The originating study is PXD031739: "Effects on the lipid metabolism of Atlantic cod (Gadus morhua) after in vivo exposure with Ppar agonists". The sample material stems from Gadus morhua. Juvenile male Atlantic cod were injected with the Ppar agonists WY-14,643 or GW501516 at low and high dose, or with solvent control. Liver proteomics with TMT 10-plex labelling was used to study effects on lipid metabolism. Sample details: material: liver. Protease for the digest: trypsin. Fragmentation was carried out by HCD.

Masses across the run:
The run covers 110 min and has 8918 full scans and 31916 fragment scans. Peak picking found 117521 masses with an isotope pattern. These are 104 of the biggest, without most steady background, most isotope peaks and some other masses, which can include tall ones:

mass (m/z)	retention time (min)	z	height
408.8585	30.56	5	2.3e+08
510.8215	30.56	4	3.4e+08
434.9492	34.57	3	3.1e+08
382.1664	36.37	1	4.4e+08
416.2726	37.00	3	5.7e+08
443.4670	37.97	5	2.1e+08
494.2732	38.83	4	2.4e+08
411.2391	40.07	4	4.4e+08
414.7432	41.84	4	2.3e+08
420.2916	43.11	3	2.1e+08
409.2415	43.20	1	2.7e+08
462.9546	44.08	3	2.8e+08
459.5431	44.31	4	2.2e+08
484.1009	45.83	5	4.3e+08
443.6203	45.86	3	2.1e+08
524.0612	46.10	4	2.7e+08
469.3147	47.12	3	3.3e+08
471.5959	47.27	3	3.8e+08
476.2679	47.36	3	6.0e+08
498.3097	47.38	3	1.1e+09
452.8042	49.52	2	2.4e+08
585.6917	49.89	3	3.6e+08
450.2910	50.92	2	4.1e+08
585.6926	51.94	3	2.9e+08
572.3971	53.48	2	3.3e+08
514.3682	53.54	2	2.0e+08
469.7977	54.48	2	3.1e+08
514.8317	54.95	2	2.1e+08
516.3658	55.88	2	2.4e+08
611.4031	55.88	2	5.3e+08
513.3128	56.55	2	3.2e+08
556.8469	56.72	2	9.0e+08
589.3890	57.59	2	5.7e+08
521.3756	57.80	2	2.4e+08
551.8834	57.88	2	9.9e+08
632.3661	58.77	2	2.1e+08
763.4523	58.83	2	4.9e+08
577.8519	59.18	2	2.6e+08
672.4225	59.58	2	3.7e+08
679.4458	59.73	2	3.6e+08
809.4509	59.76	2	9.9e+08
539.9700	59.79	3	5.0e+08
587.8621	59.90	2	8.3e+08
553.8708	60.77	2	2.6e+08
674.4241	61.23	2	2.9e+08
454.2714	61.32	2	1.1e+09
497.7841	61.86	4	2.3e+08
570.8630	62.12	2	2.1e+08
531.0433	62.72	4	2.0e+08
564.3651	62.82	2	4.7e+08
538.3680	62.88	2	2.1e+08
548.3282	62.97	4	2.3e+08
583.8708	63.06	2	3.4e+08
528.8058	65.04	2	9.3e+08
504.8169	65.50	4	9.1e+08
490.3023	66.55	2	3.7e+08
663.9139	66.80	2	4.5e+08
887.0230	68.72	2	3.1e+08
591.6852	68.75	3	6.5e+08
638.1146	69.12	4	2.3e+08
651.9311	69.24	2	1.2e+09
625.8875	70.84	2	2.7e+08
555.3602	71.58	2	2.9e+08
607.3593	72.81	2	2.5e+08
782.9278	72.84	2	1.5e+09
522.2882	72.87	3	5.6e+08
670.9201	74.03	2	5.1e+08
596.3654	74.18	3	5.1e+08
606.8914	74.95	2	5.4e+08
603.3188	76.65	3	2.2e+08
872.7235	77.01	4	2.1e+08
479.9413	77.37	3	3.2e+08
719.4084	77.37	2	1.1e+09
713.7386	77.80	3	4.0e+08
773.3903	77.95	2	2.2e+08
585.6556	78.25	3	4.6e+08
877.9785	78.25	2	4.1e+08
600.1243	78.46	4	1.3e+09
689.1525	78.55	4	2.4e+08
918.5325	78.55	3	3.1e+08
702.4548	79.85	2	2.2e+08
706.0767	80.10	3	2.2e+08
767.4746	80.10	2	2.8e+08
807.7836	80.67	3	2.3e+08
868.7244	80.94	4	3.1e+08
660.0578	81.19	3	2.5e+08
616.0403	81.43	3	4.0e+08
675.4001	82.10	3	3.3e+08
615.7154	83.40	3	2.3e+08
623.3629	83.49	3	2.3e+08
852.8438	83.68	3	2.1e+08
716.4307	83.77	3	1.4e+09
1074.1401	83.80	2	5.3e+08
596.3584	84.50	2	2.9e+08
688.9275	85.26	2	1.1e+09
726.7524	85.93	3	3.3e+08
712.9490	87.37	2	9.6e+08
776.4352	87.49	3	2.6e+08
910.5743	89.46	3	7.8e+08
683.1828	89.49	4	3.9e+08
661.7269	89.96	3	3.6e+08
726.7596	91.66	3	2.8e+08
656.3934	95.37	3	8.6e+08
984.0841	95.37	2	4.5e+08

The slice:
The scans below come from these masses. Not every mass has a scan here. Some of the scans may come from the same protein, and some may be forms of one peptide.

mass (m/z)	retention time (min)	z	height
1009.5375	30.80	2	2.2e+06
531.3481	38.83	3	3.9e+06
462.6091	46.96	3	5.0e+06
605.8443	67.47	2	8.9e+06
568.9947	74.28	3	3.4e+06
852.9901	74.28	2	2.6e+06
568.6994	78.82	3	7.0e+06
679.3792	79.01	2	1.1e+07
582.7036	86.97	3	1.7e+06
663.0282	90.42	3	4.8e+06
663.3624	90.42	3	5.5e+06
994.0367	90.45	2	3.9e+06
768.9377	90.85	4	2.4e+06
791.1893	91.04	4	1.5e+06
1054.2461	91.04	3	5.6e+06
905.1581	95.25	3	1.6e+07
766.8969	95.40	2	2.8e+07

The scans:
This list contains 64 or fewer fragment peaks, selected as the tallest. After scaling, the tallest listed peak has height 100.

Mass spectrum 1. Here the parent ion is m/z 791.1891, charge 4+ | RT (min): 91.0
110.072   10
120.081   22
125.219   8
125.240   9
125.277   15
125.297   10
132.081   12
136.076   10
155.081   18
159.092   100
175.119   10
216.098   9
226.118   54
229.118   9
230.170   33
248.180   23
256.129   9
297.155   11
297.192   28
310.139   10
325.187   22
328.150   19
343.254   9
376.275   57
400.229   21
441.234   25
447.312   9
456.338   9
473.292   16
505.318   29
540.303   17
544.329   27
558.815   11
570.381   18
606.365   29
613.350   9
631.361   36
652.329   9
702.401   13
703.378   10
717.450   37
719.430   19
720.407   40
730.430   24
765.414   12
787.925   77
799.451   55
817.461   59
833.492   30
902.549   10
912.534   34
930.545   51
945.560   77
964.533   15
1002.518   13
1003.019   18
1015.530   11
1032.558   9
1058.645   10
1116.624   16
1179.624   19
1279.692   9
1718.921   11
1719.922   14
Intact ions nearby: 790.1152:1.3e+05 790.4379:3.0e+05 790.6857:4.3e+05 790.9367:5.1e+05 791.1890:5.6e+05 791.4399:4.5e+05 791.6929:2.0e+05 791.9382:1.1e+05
Leading candidate: (tmt)-SGVASVSLWPGAVPTELVSQMLNTEK(tmt) as its M+3 isotope (confidence 0.99)
From: Dehydrogenase/reductase (SDR family) member 1 (A0A8C5F8E7)
Peak annotations:
110.072   10 ?
120.081   22 ?
125.219   8 ?
125.240   9 ?
125.277   15 ?
125.297   10 ?
132.081   12 ?
136.076   10 ?
155.081   18 internal-PG
159.092   100 imm. W
175.119   10 ?
216.098   9 internal-SQ
226.118   54 internal-PGA
229.118   9 ?
230.170   33 whole tag
248.180   23 ?
256.129   9 ?
297.155   11 ?
297.192   28 ?
310.139   10 internal-PTE-H2O
325.187   22 internal-PGAV
328.150   19 internal-PTE
343.254   9 ?
376.275   57 y1
400.229   21 ?
441.234   25 internal-PTEL
447.312   9 ?
456.338   9 ?
473.292   16 b3
505.318   29 y2
540.303   17 internal-PTELV
544.329   27 b4
558.815   11 ?
570.381   18 ?
606.365   29 y3
613.350   9 b5-H2O
631.361   36 b5
652.329   9 ?
702.401   13 y4-H2O
703.378   10 y4-NH3
717.450   37 ?
719.430   19 ?
720.407   40 y4
730.430   24 b6
765.414   12 ?
787.925   77 ?
799.451   55 b7-H2O
817.461   59 b7
833.492   30 y5
902.549   10 a8
912.534   34 b8-H2O
930.545   51 b8
945.560   77 ?
964.533   15 y6
1002.518   13 ?
1003.019   18 ?
1015.530   11 ?
1032.558   9 ?
1058.645   10 ?
1116.624   16 b9
1179.624   19 y8
1279.692   9 ?
1718.921   11 y13
1719.922   14 y13 M+1

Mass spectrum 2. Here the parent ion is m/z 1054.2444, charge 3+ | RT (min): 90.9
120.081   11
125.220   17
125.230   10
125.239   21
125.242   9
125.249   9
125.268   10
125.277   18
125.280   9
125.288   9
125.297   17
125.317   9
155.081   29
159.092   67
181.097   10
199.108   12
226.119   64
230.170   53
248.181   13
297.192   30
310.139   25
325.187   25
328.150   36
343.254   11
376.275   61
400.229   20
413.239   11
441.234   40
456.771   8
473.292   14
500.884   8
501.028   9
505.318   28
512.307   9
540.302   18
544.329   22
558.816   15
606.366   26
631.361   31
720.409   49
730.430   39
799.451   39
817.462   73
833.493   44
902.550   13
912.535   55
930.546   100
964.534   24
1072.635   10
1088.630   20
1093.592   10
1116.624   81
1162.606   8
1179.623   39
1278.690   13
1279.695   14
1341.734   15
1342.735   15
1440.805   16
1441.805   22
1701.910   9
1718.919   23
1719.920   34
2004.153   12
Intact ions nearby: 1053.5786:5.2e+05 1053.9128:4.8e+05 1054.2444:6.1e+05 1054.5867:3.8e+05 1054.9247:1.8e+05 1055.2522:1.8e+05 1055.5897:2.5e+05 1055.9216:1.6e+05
Leading candidate: (tmt)-SGVASVSLWPGAVPTELVSQMLNTEK(tmt) as its M+2 isotope (confidence 0.99)
From: Dehydrogenase/reductase (SDR family) member 1 (A0A8C5F8E7)
Peak annotations:
120.081   11 ?
125.220   17 ?
125.230   10 ?
125.239   21 ?
125.242   9 ?
125.249   9 ?
125.268   10 ?
125.277   18 ?
125.280   9 ?
125.288   9 ?
125.297   17 ?
125.317   9 ?
155.081   29 internal-PG
159.092   67 imm. W
181.097   10 internal-PT-H2O
199.108   12 internal-PT
226.119   64 internal-PGA
230.170   53 whole tag
248.181   13 ?
297.192   30 ?
310.139   25 internal-PTE-H2O
325.187   25 internal-PGAV
328.150   36 internal-PTE
343.254   11 ?
376.275   61 y1
400.229   20 ?
413.239   11 ?
441.234   40 internal-PTEL
456.771   8 ?
473.292   14 b3
500.884   8 ?
501.028   9 ?
505.318   28 y2
512.307   9 ?
540.302   18 internal-PTELV
544.329   22 b4
558.816   15 ?
606.366   26 y3
631.361   31 b5
720.409   49 y4
730.430   39 b6
799.451   39 b7-H2O
817.462   73 b7
833.493   44 y5
902.550   13 a8
912.535   55 b8-H2O
930.546   100 b8
964.534   24 y6
1072.635   10 ?
1088.630   20 a9
1093.592   10 ?
1116.624   81 b9
1162.606   8 y8-NH3
1179.623   39 y8
1278.690   13 y9
1279.695   14 y9 M+1
1341.734   15 b12
1342.735   15 b12 M+1
1440.805   16 b13
1441.805   22 b13 M+1
1701.910   9 ?
1718.919   23 y13
1719.920   34 y13 M+1
2004.153   12 ?

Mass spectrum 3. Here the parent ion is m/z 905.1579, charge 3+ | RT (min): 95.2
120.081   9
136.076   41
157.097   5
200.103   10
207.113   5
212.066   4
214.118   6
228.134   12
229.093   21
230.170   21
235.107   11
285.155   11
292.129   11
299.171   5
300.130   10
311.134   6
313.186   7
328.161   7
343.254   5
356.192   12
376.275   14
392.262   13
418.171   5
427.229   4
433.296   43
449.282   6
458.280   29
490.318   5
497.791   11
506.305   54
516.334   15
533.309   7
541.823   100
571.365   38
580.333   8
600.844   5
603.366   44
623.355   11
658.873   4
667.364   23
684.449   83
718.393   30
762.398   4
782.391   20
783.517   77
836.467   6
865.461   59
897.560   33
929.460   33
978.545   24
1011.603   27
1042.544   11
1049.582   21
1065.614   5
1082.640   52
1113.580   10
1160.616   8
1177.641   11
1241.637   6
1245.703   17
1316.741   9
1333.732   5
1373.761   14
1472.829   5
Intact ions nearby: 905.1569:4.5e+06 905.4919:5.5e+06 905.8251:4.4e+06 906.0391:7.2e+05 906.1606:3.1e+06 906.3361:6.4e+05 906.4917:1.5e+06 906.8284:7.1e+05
Leading candidate: (tmt)-LDILVNNAYAGVQAIFDSM(ox)GK(tmt) (confidence 0.99)
From: Dehydrogenase/reductase (SDR family) member 1 (A0A8C5F8E7)
Peak annotations:
120.081   9 imm. F
136.076   41 imm. Y
157.097   5 internal-GV
200.103   10 internal-QA
207.113   5 internal-AY-CO
212.066   4 ?
214.118   6 internal-VN
228.134   12 internal-VQ
229.093   21 internal-NN
230.170   21 whole tag
235.107   11 internal-AY
285.155   11 internal-GVQ
292.129   11 internal-YAG
299.171   5 internal-VQA
300.130   10 internal-NNA
311.134   6 ?
313.186   7 internal-QAI
328.161   7 internal-VNN
343.254   5 b1
356.192   12 internal-AGVQ
376.275   14 y1
392.262   13 ?
418.171   5 ?
427.229   4 ?
433.296   43 y2
449.282   6 ?
458.280   29 b2
490.318   5 ?
497.791   11 ?
506.305   54 ?
516.334   15 y3-CH4SO
533.309   7 ?
541.823   100 ?
571.365   38 b3
580.333   8 y3
600.844   5 ?
603.366   44 y4-CH4SO
623.355   11 ?
658.873   4 ?
667.364   23 y4
684.449   83 b4
718.393   30 y5-CH4SO
762.398   4 ?
782.391   20 y5
783.517   77 b5
836.467   6 ?
865.461   59 y6-CH4SO
897.560   33 b6
929.460   33 y6
978.545   24 y7-CH4SO
1011.603   27 b7
1042.544   11 y7
1049.582   21 y8-CH4SO
1065.614   5 b8-NH3
1082.640   52 b8
1113.580   10 y8
1160.616   8 ?
1177.641   11 y9-CH4SO
1241.637   6 y9
1245.703   17 b9
1316.741   9 b10
1333.732   5 y11-CH4SO
1373.761   14 b11
1472.829   5 b12

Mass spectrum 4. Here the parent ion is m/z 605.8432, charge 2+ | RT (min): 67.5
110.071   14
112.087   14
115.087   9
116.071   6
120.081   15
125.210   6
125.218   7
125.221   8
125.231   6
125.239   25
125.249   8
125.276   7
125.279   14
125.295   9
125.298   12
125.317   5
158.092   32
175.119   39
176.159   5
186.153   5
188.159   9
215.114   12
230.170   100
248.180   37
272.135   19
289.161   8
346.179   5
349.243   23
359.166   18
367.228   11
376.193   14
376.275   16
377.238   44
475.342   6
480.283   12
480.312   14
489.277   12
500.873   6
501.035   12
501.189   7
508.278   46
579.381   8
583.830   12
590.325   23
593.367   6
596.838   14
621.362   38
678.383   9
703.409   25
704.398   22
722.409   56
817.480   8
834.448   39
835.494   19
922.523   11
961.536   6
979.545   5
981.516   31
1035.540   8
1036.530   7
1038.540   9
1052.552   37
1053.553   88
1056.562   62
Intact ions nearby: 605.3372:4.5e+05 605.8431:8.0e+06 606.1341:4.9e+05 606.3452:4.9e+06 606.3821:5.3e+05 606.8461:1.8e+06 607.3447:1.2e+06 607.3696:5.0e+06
Leading candidate: (tmt)-FMLTLSGGR (confidence 0.99)
From: Dehydrogenase/reductase (SDR family) member 1 (A0A8C5F8E7)
Peak annotations:
110.071   14 ?
112.087   14 imm. R-NH3
115.087   9 ?
116.071   6 ?
120.081   15 imm. F
125.210   6 ?
125.218   7 ?
125.221   8 ?
125.231   6 ?
125.239   25 ?
125.249   8 ?
125.276   7 ?
125.279   14 ?
125.295   9 ?
125.298   12 ?
125.317   5 ?
158.092   32 y1-NH3
175.119   39 y1
176.159   5 ?
186.153   5 ?
188.159   9 ?
215.114   12 y2-NH3
230.170   100 whole tag
248.180   37 ?
272.135   19 y3-NH3
289.161   8 y3
346.179   5 internal-MLT
349.243   23 a1
359.166   18 y4-NH3
367.228   11 ?
376.193   14 y4
376.275   16 ?
377.238   44 b1
475.342   6 ?
480.283   12 a2
480.312   14 ?
489.277   12 y5
500.873   6 ?
501.035   12 ?
501.189   7 ?
508.278   46 b2
579.381   8 ?
583.830   12 ?
590.325   23 y6
593.367   6 a3
596.838   14 p-H2O++
621.362   38 b3
678.383   9 ?
703.409   25 y7
704.398   22 b4-H2O
722.409   56 b4
817.480   8 b5-H2O
834.448   39 y8
835.494   19 b5
922.523   11 b6
961.536   6 b7-H2O
979.545   5 b7
981.516   31 ?
1035.540   8 ?
1036.530   7 ?
1038.540   9 ?
1052.552   37 ?
1053.553   88 ?
1056.562   62 ?

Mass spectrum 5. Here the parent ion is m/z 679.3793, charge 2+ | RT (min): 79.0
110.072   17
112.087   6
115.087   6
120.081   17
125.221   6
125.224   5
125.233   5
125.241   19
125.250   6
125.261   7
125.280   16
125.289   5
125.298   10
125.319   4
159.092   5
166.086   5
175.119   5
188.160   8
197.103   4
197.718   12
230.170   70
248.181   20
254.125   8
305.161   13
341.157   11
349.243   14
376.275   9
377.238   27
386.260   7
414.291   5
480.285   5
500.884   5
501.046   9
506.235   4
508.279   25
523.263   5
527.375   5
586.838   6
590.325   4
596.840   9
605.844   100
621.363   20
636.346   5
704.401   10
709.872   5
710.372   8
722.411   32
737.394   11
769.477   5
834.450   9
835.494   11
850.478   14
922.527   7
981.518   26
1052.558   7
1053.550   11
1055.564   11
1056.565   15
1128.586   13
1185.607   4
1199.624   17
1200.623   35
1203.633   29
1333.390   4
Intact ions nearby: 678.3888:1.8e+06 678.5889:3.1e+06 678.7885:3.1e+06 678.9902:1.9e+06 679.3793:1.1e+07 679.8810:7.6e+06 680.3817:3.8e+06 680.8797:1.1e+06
Compared with scan 4, this peptide measures about 147.07 Da heavier. Recurring here: scan 4's b1, b2, b3, b4, b5 and b6. Moved by the same mass: that scan's y4 to 523.263 (y5 here), y5 to 636.346 (y6 here), y6 to 737.394 (y7 here), y7 to 850.478 (y8 here), y8 to 981.518 (y9 here).
Leading candidate: (tmt)-FMLTLSGGRF (confidence 0.99)
From: Dehydrogenase/reductase (SDR family) member 1 (A0A8C5F8E7)
Peak annotations:
110.072   17 ?
112.087   6 imm. R-NH3
115.087   6 ?
120.081   17 imm. F
125.221   6 ?
125.224   5 ?
125.233   5 ?
125.241   19 ?
125.250   6 ?
125.261   7 ?
125.280   16 ?
125.289   5 ?
125.298   10 ?
125.319   4 ?
159.092   5 ?
166.086   5 y1
175.119   5 ?
188.160   8 ?
197.103   4 ?
197.718   12 ?
230.170   70 whole tag
248.181   20 ?
254.125   8 ?
305.161   13 y2-NH3
341.157   11 ?
349.243   14 a1
376.275   9 ?
377.238   27 b1
386.260   7 ?
414.291   5 ?
480.285   5 a2
500.884   5 ?
501.046   9 ?
506.235   4 y5-NH3
508.279   25 b2
523.263   5 y5
527.375   5 ?
586.838   6 ?
590.325   4 ?
596.840   9 b9++
605.844   100 ?
621.363   20 b3
636.346   5 y6
704.401   10 b4-H2O
709.872   5 ?
710.372   8 ?
722.411   32 b4
737.394   11 y7
769.477   5 ?
834.450   9 ?
835.494   11 b5
850.478   14 y8
922.527   7 b6
981.518   26 y9
1052.558   7 ?
1053.550   11 ?
1055.564   11 ?
1056.565   15 ?
1128.586   13 ?
1185.607   4 ?
1199.624   17 ?
1200.623   35 ?
1203.633   29 ?
1333.390   4 ?

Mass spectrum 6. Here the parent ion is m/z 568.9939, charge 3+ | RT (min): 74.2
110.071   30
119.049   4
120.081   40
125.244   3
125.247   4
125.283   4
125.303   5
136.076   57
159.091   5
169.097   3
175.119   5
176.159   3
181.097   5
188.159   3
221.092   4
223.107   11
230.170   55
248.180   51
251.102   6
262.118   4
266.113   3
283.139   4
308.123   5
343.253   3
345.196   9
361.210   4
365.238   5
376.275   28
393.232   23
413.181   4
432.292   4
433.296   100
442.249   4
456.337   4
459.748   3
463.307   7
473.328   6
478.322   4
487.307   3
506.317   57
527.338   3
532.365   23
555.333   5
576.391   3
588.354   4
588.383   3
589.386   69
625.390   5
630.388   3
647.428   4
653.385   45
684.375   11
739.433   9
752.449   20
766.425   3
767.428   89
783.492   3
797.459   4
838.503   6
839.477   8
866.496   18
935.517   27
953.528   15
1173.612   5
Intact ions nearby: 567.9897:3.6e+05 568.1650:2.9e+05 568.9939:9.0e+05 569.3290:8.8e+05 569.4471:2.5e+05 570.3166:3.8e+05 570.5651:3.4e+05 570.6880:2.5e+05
Leading candidate: (tmt)-YLFNVSYGVGK(tmt) (confidence 0.99)
From: Dehydrogenase/reductase (SDR family) member 1 (A0A8C5F8E7)
Peak annotations:
110.071   30 ?
119.049   4 ?
120.081   40 imm. F
125.244   3 ?
125.247   4 ?
125.283   4 ?
125.303   5 ?
136.076   57 imm. Y
159.091   5 ?
169.097   3 ?
175.119   5 ?
176.159   3 ?
181.097   5 ?
188.159   3 ?
221.092   4 internal-YG
223.107   11 internal-SY-CO
230.170   55 whole tag
248.180   51 ?
251.102   6 internal-SY
262.118   4 internal-FN
266.113   3 ?
283.139   4 ?
308.123   5 internal-SYG
343.253   3 ?
345.196   9 ?
361.210   4 ?
365.238   5 a1
376.275   28 y1
393.232   23 b1
413.181   4 ?
432.292   4 ?
433.296   100 y2
442.249   4 ?
456.337   4 ?
459.748   3 ?
463.307   7 ?
473.328   6 ?
478.322   4 a2
487.307   3 ?
506.317   57 b2
527.338   3 ?
532.365   23 y3
555.333   5 ?
576.391   3 ?
588.354   4 ?
588.383   3 ?
589.386   69 y4
625.390   5 a3
630.388   3 ?
647.428   4 ?
653.385   45 b3
684.375   11 ?
739.433   9 a4
752.449   20 y5
766.425   3 ?
767.428   89 b4
783.492   3 ?
797.459   4 ?
838.503   6 a5
839.477   8 y6
866.496   18 b5
935.517   27 b6-H2O
953.528   15 b6
1173.612   5 b8

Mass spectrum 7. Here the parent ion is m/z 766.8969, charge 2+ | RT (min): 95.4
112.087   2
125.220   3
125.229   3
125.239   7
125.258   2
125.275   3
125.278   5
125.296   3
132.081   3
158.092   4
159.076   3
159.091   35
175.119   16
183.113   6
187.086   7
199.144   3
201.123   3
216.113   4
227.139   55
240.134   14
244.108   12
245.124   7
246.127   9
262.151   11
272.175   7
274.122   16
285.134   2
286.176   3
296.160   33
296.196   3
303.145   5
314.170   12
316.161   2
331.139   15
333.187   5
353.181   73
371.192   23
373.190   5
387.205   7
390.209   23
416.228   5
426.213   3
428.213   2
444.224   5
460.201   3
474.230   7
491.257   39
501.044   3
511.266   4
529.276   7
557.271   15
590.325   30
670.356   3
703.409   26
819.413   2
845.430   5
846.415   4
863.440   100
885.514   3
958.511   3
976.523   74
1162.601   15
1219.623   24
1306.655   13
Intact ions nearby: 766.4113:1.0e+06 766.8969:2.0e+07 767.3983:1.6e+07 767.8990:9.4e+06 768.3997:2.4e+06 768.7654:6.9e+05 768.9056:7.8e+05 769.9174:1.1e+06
Leading candidate: (ac)-ALSGWIC(cam)LVTGASR (confidence 0.99)
From: Dehydrogenase/reductase (SDR family) member 1 (A0A8C5F8E7)
Peak annotations:
112.087   2 imm. R-NH3
125.220   3 ?
125.229   3 ?
125.239   7 ?
125.258   2 ?
125.275   3 ?
125.278   5 ?
125.296   3 ?
132.081   3 ?
158.092   4 y1-NH3
159.076   3 internal-TG
159.091   35 imm. W
175.119   16 y1
183.113   6 internal-LS-H2O
187.086   7 ?
199.144   3 a2
201.123   3 internal-LS
216.113   4 internal-GW-CO
227.139   55 b2
240.134   14 ?
244.108   12 internal-GW
245.124   7 y2-NH3
246.127   9 internal-IC(cam)-CO
262.151   11 y2
272.175   7 ?
274.122   16 internal-IC(cam)
285.134   2 ?
286.176   3 a3
296.160   33 b3-H2O
296.196   3 ?
303.145   5 ?
314.170   12 b3
316.161   2 y3-NH3
331.139   15 internal-SGW
333.187   5 y3
353.181   73 b4-H2O
371.192   23 b4
373.190   5 internal-C(cam)LV
387.205   7 internal-IC(cam)L
390.209   23 y4
416.228   5 ?
426.213   3 ?
428.213   2 ?
444.224   5 internal-LSGW
460.201   3 internal-WIC(cam)
474.230   7 y5-NH3
491.257   39 y5
501.044   3 ?
511.266   4 ?
529.276   7 a5
557.271   15 b5
590.325   30 y6
670.356   3 b6
703.409   26 y7
819.413   2 ?
845.430   5 y8-H2O
846.415   4 y8-NH3
863.440   100 y8
885.514   3 ?
958.511   3 y9-H2O
976.523   74 y9
1162.601   15 y10
1219.623   24 y11
1306.655   13 y12

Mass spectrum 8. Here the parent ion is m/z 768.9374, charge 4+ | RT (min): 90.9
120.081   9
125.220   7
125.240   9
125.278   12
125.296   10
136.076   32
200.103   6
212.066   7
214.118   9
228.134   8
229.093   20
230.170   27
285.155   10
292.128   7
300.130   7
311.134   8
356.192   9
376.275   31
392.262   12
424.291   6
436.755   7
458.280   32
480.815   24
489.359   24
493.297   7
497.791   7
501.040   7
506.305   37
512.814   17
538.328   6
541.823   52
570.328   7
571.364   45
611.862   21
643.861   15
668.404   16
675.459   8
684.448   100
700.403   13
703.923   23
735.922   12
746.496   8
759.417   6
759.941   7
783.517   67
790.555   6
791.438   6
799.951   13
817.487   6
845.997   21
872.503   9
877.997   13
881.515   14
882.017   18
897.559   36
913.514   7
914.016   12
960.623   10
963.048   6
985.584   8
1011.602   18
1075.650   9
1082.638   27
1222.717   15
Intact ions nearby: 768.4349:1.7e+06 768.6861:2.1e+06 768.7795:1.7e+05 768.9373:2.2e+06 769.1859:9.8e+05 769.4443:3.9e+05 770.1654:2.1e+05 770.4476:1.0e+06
Leading candidate: (tmt)-LDILVNNAYAGVQAIFDSM(ox)GK(tmt)K(tmt) as its M+2 isotope (confidence 0.99)
From: Dehydrogenase/reductase (SDR family) member 1 (A0A8C5F8E7)
Peak annotations:
120.081   9 imm. F
125.220   7 ?
125.240   9 ?
125.278   12 ?
125.296   10 ?
136.076   32 imm. Y
200.103   6 internal-QA
212.066   7 ?
214.118   9 internal-VN
228.134   8 internal-VQ
229.093   20 internal-NN
230.170   27 whole tag
285.155   10 internal-GVQ
292.128   7 internal-YAG
300.130   7 internal-NNA
311.134   8 ?
356.192   9 internal-AGVQ
376.275   31 y1
392.262   12 ?
424.291   6 ?
436.755   7 ?
458.280   32 b2
480.815   24 y5-CH4SO++
489.359   24 ?
493.297   7 ?
497.791   7 ?
501.040   7 ?
506.305   37 ?
512.814   17 y5++
538.328   6 y6-CH4SO++
541.823   52 ?
570.328   7 y6++
571.364   45 b3
611.862   21 y7-CH4SO++
643.861   15 y7++
668.404   16 y8-CH4SO++
675.459   8 ?
684.448   100 b4
700.403   13 y8++
703.923   23 y9-CH4SO++
735.922   12 y9++
746.496   8 ?
759.417   6 ?
759.941   7 ?
783.517   67 b5
790.555   6 y3
791.438   6 y10-NH3++
799.951   13 y10++
817.487   6 ?
845.997   21 y12-CH4SO++
872.503   9 ?
877.997   13 y12++
881.515   14 y13-CH4SO++
882.017   18 y13-CH4SO++ M+1
897.559   36 b6
913.514   7 y13++
914.016   12 y13++ M+1
960.623   10 y5-CH4SO
963.048   6 ?
985.584   8 ?
1011.602   18 b7
1075.650   9 y6-CH4SO
1082.638   27 b8
1222.717   15 y7-CH4SO

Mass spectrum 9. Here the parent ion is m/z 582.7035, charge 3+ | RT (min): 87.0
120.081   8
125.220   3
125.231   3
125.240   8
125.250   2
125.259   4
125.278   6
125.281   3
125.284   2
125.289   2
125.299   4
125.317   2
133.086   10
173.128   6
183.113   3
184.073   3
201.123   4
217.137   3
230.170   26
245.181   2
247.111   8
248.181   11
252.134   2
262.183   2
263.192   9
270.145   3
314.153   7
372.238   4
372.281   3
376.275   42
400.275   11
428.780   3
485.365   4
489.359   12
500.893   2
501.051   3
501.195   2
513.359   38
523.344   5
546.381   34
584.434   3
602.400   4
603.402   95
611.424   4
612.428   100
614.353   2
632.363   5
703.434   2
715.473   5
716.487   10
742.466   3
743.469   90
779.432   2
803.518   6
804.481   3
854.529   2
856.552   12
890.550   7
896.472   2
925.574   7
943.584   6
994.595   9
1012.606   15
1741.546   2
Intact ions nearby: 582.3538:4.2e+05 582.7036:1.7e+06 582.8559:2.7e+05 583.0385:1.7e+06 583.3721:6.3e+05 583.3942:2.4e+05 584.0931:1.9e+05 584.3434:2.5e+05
Leading candidate: (tmt)-GLIVMISSIGGLK(tmt) (confidence 0.99)
From: Dehydrogenase/reductase (SDR family) member 1 (A0A8C5F8E7)
Peak annotations:
120.081   8 ?
125.220   3 ?
125.231   3 ?
125.240   8 ?
125.250   2 ?
125.259   4 ?
125.278   6 ?
125.281   3 ?
125.284   2 ?
125.289   2 ?
125.299   4 ?
125.317   2 ?
133.086   10 ?
173.128   6 internal-IS-CO
183.113   3 internal-IS-H2O
184.073   3 ?
201.123   4 internal-IS
217.137   3 ?
230.170   26 whole tag
245.181   2 y2++
247.111   8 ?
248.181   11 ?
252.134   2 ?
262.183   2 ?
263.192   9 ?
270.145   3 ?
314.153   7 ?
372.238   4 ?
372.281   3 a2
376.275   42 y1
400.275   11 b2
428.780   3 ?
485.365   4 a3
489.359   12 y2
500.893   2 ?
501.051   3 ?
501.195   2 ?
513.359   38 b3
523.344   5 ?
546.381   34 y3
584.434   3 a4
602.400   4 ?
603.402   95 y4
611.424   4 ?
612.428   100 b4
614.353   2 ?
632.363   5 ?
703.434   2 ?
715.473   5 a5
716.487   10 y5
742.466   3 ?
743.469   90 b5
779.432   2 ?
803.518   6 y6
804.481   3 ?
854.529   2 ?
856.552   12 b6
890.550   7 y7
896.472   2 ?
925.574   7 b7-H2O
943.584   6 b7
994.595   9 ?
1012.606   15 b8-H2O
1741.546   2 ?

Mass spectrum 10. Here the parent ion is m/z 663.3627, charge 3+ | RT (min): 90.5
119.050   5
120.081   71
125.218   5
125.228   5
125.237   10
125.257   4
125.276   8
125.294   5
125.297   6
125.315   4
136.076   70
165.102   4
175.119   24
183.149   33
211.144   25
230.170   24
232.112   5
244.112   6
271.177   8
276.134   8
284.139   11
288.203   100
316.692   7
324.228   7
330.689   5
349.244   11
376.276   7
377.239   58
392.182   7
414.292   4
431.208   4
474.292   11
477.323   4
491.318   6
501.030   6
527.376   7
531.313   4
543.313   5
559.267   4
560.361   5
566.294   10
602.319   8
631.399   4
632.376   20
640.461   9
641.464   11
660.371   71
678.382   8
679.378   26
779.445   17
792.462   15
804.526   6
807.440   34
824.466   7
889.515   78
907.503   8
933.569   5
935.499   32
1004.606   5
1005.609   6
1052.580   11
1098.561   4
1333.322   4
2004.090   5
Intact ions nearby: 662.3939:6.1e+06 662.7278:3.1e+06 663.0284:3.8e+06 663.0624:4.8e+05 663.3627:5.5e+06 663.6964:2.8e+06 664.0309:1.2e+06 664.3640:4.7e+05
Leading candidate: (tmt)-FPWFQYPIIYDIR as its M+1 isotope (confidence 0.99)
From: Prohibitin (phb2a, A0A8C5BUW0)
Peak annotations:
119.050   5 ?
120.081   71 imm. F
125.218   5 ?
125.228   5 ?
125.237   10 ?
125.257   4 ?
125.276   8 ?
125.294   5 ?
125.297   6 ?
125.315   4 ?
136.076   70 imm. Y
165.102   4 ?
175.119   24 y1
183.149   33 internal-PI-CO
211.144   25 internal-PI
230.170   24 whole tag
232.112   5 ?
244.112   6 ?
271.177   8 y2-NH3
276.134   8 internal-FQ
284.139   11 internal-PW
288.203   100 y2
316.692   7 ?
324.228   7 internal-PII
330.689   5 ?
349.244   11 a1
376.276   7 ?
377.239   58 b1
392.182   7 internal-IYD
414.292   4 ?
431.208   4 internal-PWF
474.292   11 b2
477.323   4 ?
491.318   6 ?
501.030   6 ?
527.376   7 ?
531.313   4 ?
543.313   5 ?
559.267   4 internal-PWFQ
560.361   5 ?
566.294   10 y4
602.319   8 internal-PIIYD
631.399   4 ?
632.376   20 a3
640.461   9 ?
641.464   11 ?
660.371   71 b3
678.382   8 ?
679.378   26 y5
779.445   17 a4
792.462   15 y6
804.526   6 ?
807.440   34 b4
824.466   7 ?
889.515   78 y7
907.503   8 a5
933.569   5 ?
935.499   32 b5
1004.606   5 ?
1005.609   6 ?
1052.580   11 y8
1098.561   4 b6
1333.322   4 ?
2004.090   5 ?

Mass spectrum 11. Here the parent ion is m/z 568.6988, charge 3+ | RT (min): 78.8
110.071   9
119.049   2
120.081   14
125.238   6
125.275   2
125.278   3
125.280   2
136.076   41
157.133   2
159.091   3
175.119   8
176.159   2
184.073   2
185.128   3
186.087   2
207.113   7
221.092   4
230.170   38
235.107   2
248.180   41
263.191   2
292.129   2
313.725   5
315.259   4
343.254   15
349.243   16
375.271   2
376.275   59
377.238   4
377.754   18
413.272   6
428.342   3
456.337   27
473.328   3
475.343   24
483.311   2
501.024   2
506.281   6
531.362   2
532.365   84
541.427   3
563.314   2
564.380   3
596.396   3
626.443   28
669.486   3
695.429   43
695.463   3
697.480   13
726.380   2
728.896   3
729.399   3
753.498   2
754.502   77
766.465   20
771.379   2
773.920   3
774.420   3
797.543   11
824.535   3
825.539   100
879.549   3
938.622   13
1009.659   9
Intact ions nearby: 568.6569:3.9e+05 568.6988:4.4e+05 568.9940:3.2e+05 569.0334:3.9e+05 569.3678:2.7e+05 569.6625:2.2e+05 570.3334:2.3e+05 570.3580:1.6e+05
Leading candidate: (tmt)-LLIGAGALAYGVK(tmt) (confidence 0.99)
From: Prohibitin (phb2a, A0A8C5BUW0)
Peak annotations:
110.071   9 ?
119.049   2 ?
120.081   14 ?
125.238   6 ?
125.275   2 ?
125.278   3 ?
125.280   2 ?
136.076   41 imm. Y
157.133   2 internal-AL-CO
159.091   3 ?
175.119   8 ?
176.159   2 ?
184.073   2 ?
185.128   3 internal-AL
186.087   2 internal-GAG
207.113   7 internal-AY-CO
221.092   4 internal-YG
230.170   38 whole tag
235.107   2 internal-AY
248.180   41 ?
263.191   2 ?
292.129   2 internal-AYG
313.725   5 ?
315.259   4 a1
343.254   15 b1
349.243   16 ?
375.271   2 ?
376.275   59 y1
377.238   4 ?
377.754   18 ?
413.272   6 ?
428.342   3 a2
456.337   27 b2
473.328   3 ?
475.343   24 y2
483.311   2 ?
501.024   2 ?
506.281   6 ?
531.362   2 ?
532.365   84 y3
541.427   3 a3
563.314   2 ?
564.380   3 ?
596.396   3 ?
626.443   28 b4
669.486   3 a5
695.429   43 y4
695.463   3 ?
697.480   13 b5
726.380   2 ?
728.896   3 ?
729.399   3 ?
753.498   2 ?
754.502   77 b6
766.465   20 y5
771.379   2 ?
773.920   3 ?
774.420   3 ?
797.543   11 a7
824.535   3 ?
825.539   100 b7
879.549   3 y6
938.622   13 b8
1009.659   9 b9

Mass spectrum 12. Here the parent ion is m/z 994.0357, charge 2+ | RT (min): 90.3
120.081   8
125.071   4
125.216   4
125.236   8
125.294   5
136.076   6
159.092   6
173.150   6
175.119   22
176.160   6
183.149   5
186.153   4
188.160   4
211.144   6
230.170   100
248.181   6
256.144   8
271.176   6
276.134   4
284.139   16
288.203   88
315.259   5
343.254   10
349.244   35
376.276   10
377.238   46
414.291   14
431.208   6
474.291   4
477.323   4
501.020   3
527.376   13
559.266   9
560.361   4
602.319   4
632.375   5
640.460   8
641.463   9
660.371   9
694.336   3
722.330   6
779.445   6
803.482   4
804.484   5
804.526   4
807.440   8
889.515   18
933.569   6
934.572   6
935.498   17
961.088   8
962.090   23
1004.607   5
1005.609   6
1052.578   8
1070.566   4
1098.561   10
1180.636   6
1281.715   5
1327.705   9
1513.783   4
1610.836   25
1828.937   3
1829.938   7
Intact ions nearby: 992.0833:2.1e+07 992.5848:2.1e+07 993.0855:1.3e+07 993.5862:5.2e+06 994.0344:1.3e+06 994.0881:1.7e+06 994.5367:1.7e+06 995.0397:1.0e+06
Leading candidate: (tmt)-FPWFQYPIIYDIR (confidence 0.99)
From: Prohibitin (phb2a, A0A8C5BUW0)
Peak annotations:
120.081   8 imm. F
125.071   4 ?
125.216   4 ?
125.236   8 ?
125.294   5 ?
136.076   6 imm. Y
159.092   6 imm. W
173.150   6 ?
175.119   22 y1
176.160   6 ?
183.149   5 internal-PI-CO
186.153   4 ?
188.160   4 ?
211.144   6 internal-PI
230.170   100 whole tag
248.181   6 ?
256.144   8 internal-PW-CO
271.176   6 y2-NH3
276.134   4 internal-FQ
284.139   16 internal-PW
288.203   88 y2
315.259   5 ?
343.254   10 ?
349.244   35 a1
376.276   10 ?
377.238   46 b1
414.291   14 ?
431.208   6 internal-PWF
474.291   4 b2
477.323   4 ?
501.020   3 ?
527.376   13 ?
559.266   9 internal-PWFQ
560.361   4 ?
602.319   4 internal-PIIYD
632.375   5 a3
640.460   8 ?
641.463   9 ?
660.371   9 b3
694.336   3 ?
722.330   6 internal-PWFQY
779.445   6 a4
803.482   4 ?
804.484   5 ?
804.526   4 ?
807.440   8 b4
889.515   18 y7
933.569   6 ?
934.572   6 ?
935.498   17 b5
961.088   8 ?
962.090   23 ?
1004.607   5 ?
1005.609   6 ?
1052.578   8 y8
1070.566   4 a6
1098.561   10 b6
1180.636   6 y9
1281.715   5 ?
1327.705   9 y10
1513.783   4 y11
1610.836   25 y12
1828.937   3 ?
1829.938   7 ?

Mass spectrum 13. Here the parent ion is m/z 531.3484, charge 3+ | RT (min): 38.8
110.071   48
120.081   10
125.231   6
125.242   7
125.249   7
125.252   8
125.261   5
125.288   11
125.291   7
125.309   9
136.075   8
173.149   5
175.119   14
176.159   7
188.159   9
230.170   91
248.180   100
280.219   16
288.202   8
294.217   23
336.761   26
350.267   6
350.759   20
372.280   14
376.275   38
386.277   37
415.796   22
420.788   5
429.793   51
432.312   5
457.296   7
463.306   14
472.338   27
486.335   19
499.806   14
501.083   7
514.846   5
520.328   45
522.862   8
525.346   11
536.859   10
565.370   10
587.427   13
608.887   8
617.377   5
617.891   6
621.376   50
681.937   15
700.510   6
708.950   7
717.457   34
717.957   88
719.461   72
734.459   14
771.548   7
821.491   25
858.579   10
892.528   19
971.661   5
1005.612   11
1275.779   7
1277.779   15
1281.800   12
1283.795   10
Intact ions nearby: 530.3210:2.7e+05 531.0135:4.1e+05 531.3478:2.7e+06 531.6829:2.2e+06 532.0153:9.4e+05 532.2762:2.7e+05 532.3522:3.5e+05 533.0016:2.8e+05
Leading candidate: (tmt)-K(tmt)IASLTGSK(tmt) (confidence 0.99)
From: Prohibitin (phb2a, A0A8C5BUW0)
Peak annotations:
110.071   48 ?
120.081   10 ?
125.231   6 ?
125.242   7 ?
125.249   7 ?
125.252   8 ?
125.261   5 ?
125.288   11 ?
125.291   7 ?
125.309   9 ?
136.075   8 ?
173.149   5 ?
175.119   14 ?
176.159   7 ?
188.159   9 ?
230.170   91 whole tag
248.180   100 ?
280.219   16 ?
288.202   8 ?
294.217   23 b1++
336.761   26 ?
350.267   6 ?
350.759   20 b2++
372.280   14 ?
376.275   38 y1
386.277   37 b3++
415.796   22 ?
420.788   5 b4-H2O++
429.793   51 b4++
432.312   5 ?
457.296   7 ?
463.306   14 y2
472.338   27 ?
486.335   19 b5++
499.806   14 ?
501.083   7 ?
514.846   5 ?
520.328   45 y3
522.862   8 ?
525.346   11 p-H2O+++
536.859   10 b6++
565.370   10 b7++
587.427   13 b1
608.887   8 b8++
617.377   5 ?
617.891   6 ?
621.376   50 y4
681.937   15 ?
700.510   6 b2
708.950   7 ?
717.457   34 ?
717.957   88 ?
719.461   72 ?
734.459   14 y5
771.548   7 b3
821.491   25 y6
858.579   10 b4
892.528   19 y7
971.661   5 b5
1005.612   11 y8
1275.779   7 ?
1277.779   15 ?
1281.800   12 ?
1283.795   10 ?

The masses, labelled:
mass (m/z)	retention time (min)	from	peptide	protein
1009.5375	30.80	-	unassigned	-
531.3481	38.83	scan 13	(tmt)-K(tmt)IASLTGSK(tmt)	phb2a
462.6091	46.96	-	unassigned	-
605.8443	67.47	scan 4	(tmt)-FMLTLSGGR	Dehydrogenase/reductase (SDR family) member 1 (A0A8C5F8E7)
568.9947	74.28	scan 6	(tmt)-YLFNVSYGVGK(tmt)	Dehydrogenase/reductase (SDR family) member 1 (A0A8C5F8E7)
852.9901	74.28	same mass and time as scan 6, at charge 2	(tmt)-YLFNVSYGVGK(tmt)	Dehydrogenase/reductase (SDR family) member 1 (A0A8C5F8E7)
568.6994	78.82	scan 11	(tmt)-LLIGAGALAYGVK(tmt)	phb2a
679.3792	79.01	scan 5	(tmt)-FMLTLSGGRF	Dehydrogenase/reductase (SDR family) member 1 (A0A8C5F8E7)
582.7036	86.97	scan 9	(tmt)-GLIVMISSIGGLK(tmt)	Dehydrogenase/reductase (SDR family) member 1 (A0A8C5F8E7)
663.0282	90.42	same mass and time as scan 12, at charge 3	(tmt)-FPWFQYPIIYDIR	phb2a
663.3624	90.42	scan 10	(tmt)-FPWFQYPIIYDIR as its M+1 isotope	phb2a
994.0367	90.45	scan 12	(tmt)-FPWFQYPIIYDIR	phb2a
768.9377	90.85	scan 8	(tmt)-LDILVNNAYAGVQAIFDSM(ox)GK(tmt)K(tmt) as its M+2 isotope	Dehydrogenase/reductase (SDR family) member 1 (A0A8C5F8E7)
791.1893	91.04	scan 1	(tmt)-SGVASVSLWPGAVPTELVSQMLNTEK(tmt) as its M+3 isotope	Dehydrogenase/reductase (SDR family) member 1 (A0A8C5F8E7)
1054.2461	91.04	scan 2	(tmt)-SGVASVSLWPGAVPTELVSQMLNTEK(tmt) as its M+2 isotope	Dehydrogenase/reductase (SDR family) member 1 (A0A8C5F8E7)
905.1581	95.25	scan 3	(tmt)-LDILVNNAYAGVQAIFDSM(ox)GK(tmt)	Dehydrogenase/reductase (SDR family) member 1 (A0A8C5F8E7)
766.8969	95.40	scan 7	(ac)-ALSGWIC(cam)LVTGASR	Dehydrogenase/reductase (SDR family) member 1 (A0A8C5F8E7)

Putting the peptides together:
- Scans 1, 2, 3, 4, 5, 6, 7, 8 and 9: 8 peptides of Dehydrogenase/reductase (SDR family) member 1 (A0A8C5F8E7). These scans cover residues 2-15, 84-105, 142-165, 182-207 and 300-309 of its 309 residues.
- Scans 10, 11, 12 and 13: 3 peptides of Prohibitin (phb2a, A0A8C5BUW0). These scans cover residues 51-63, 98-110 and 115-123 of its 316 residues.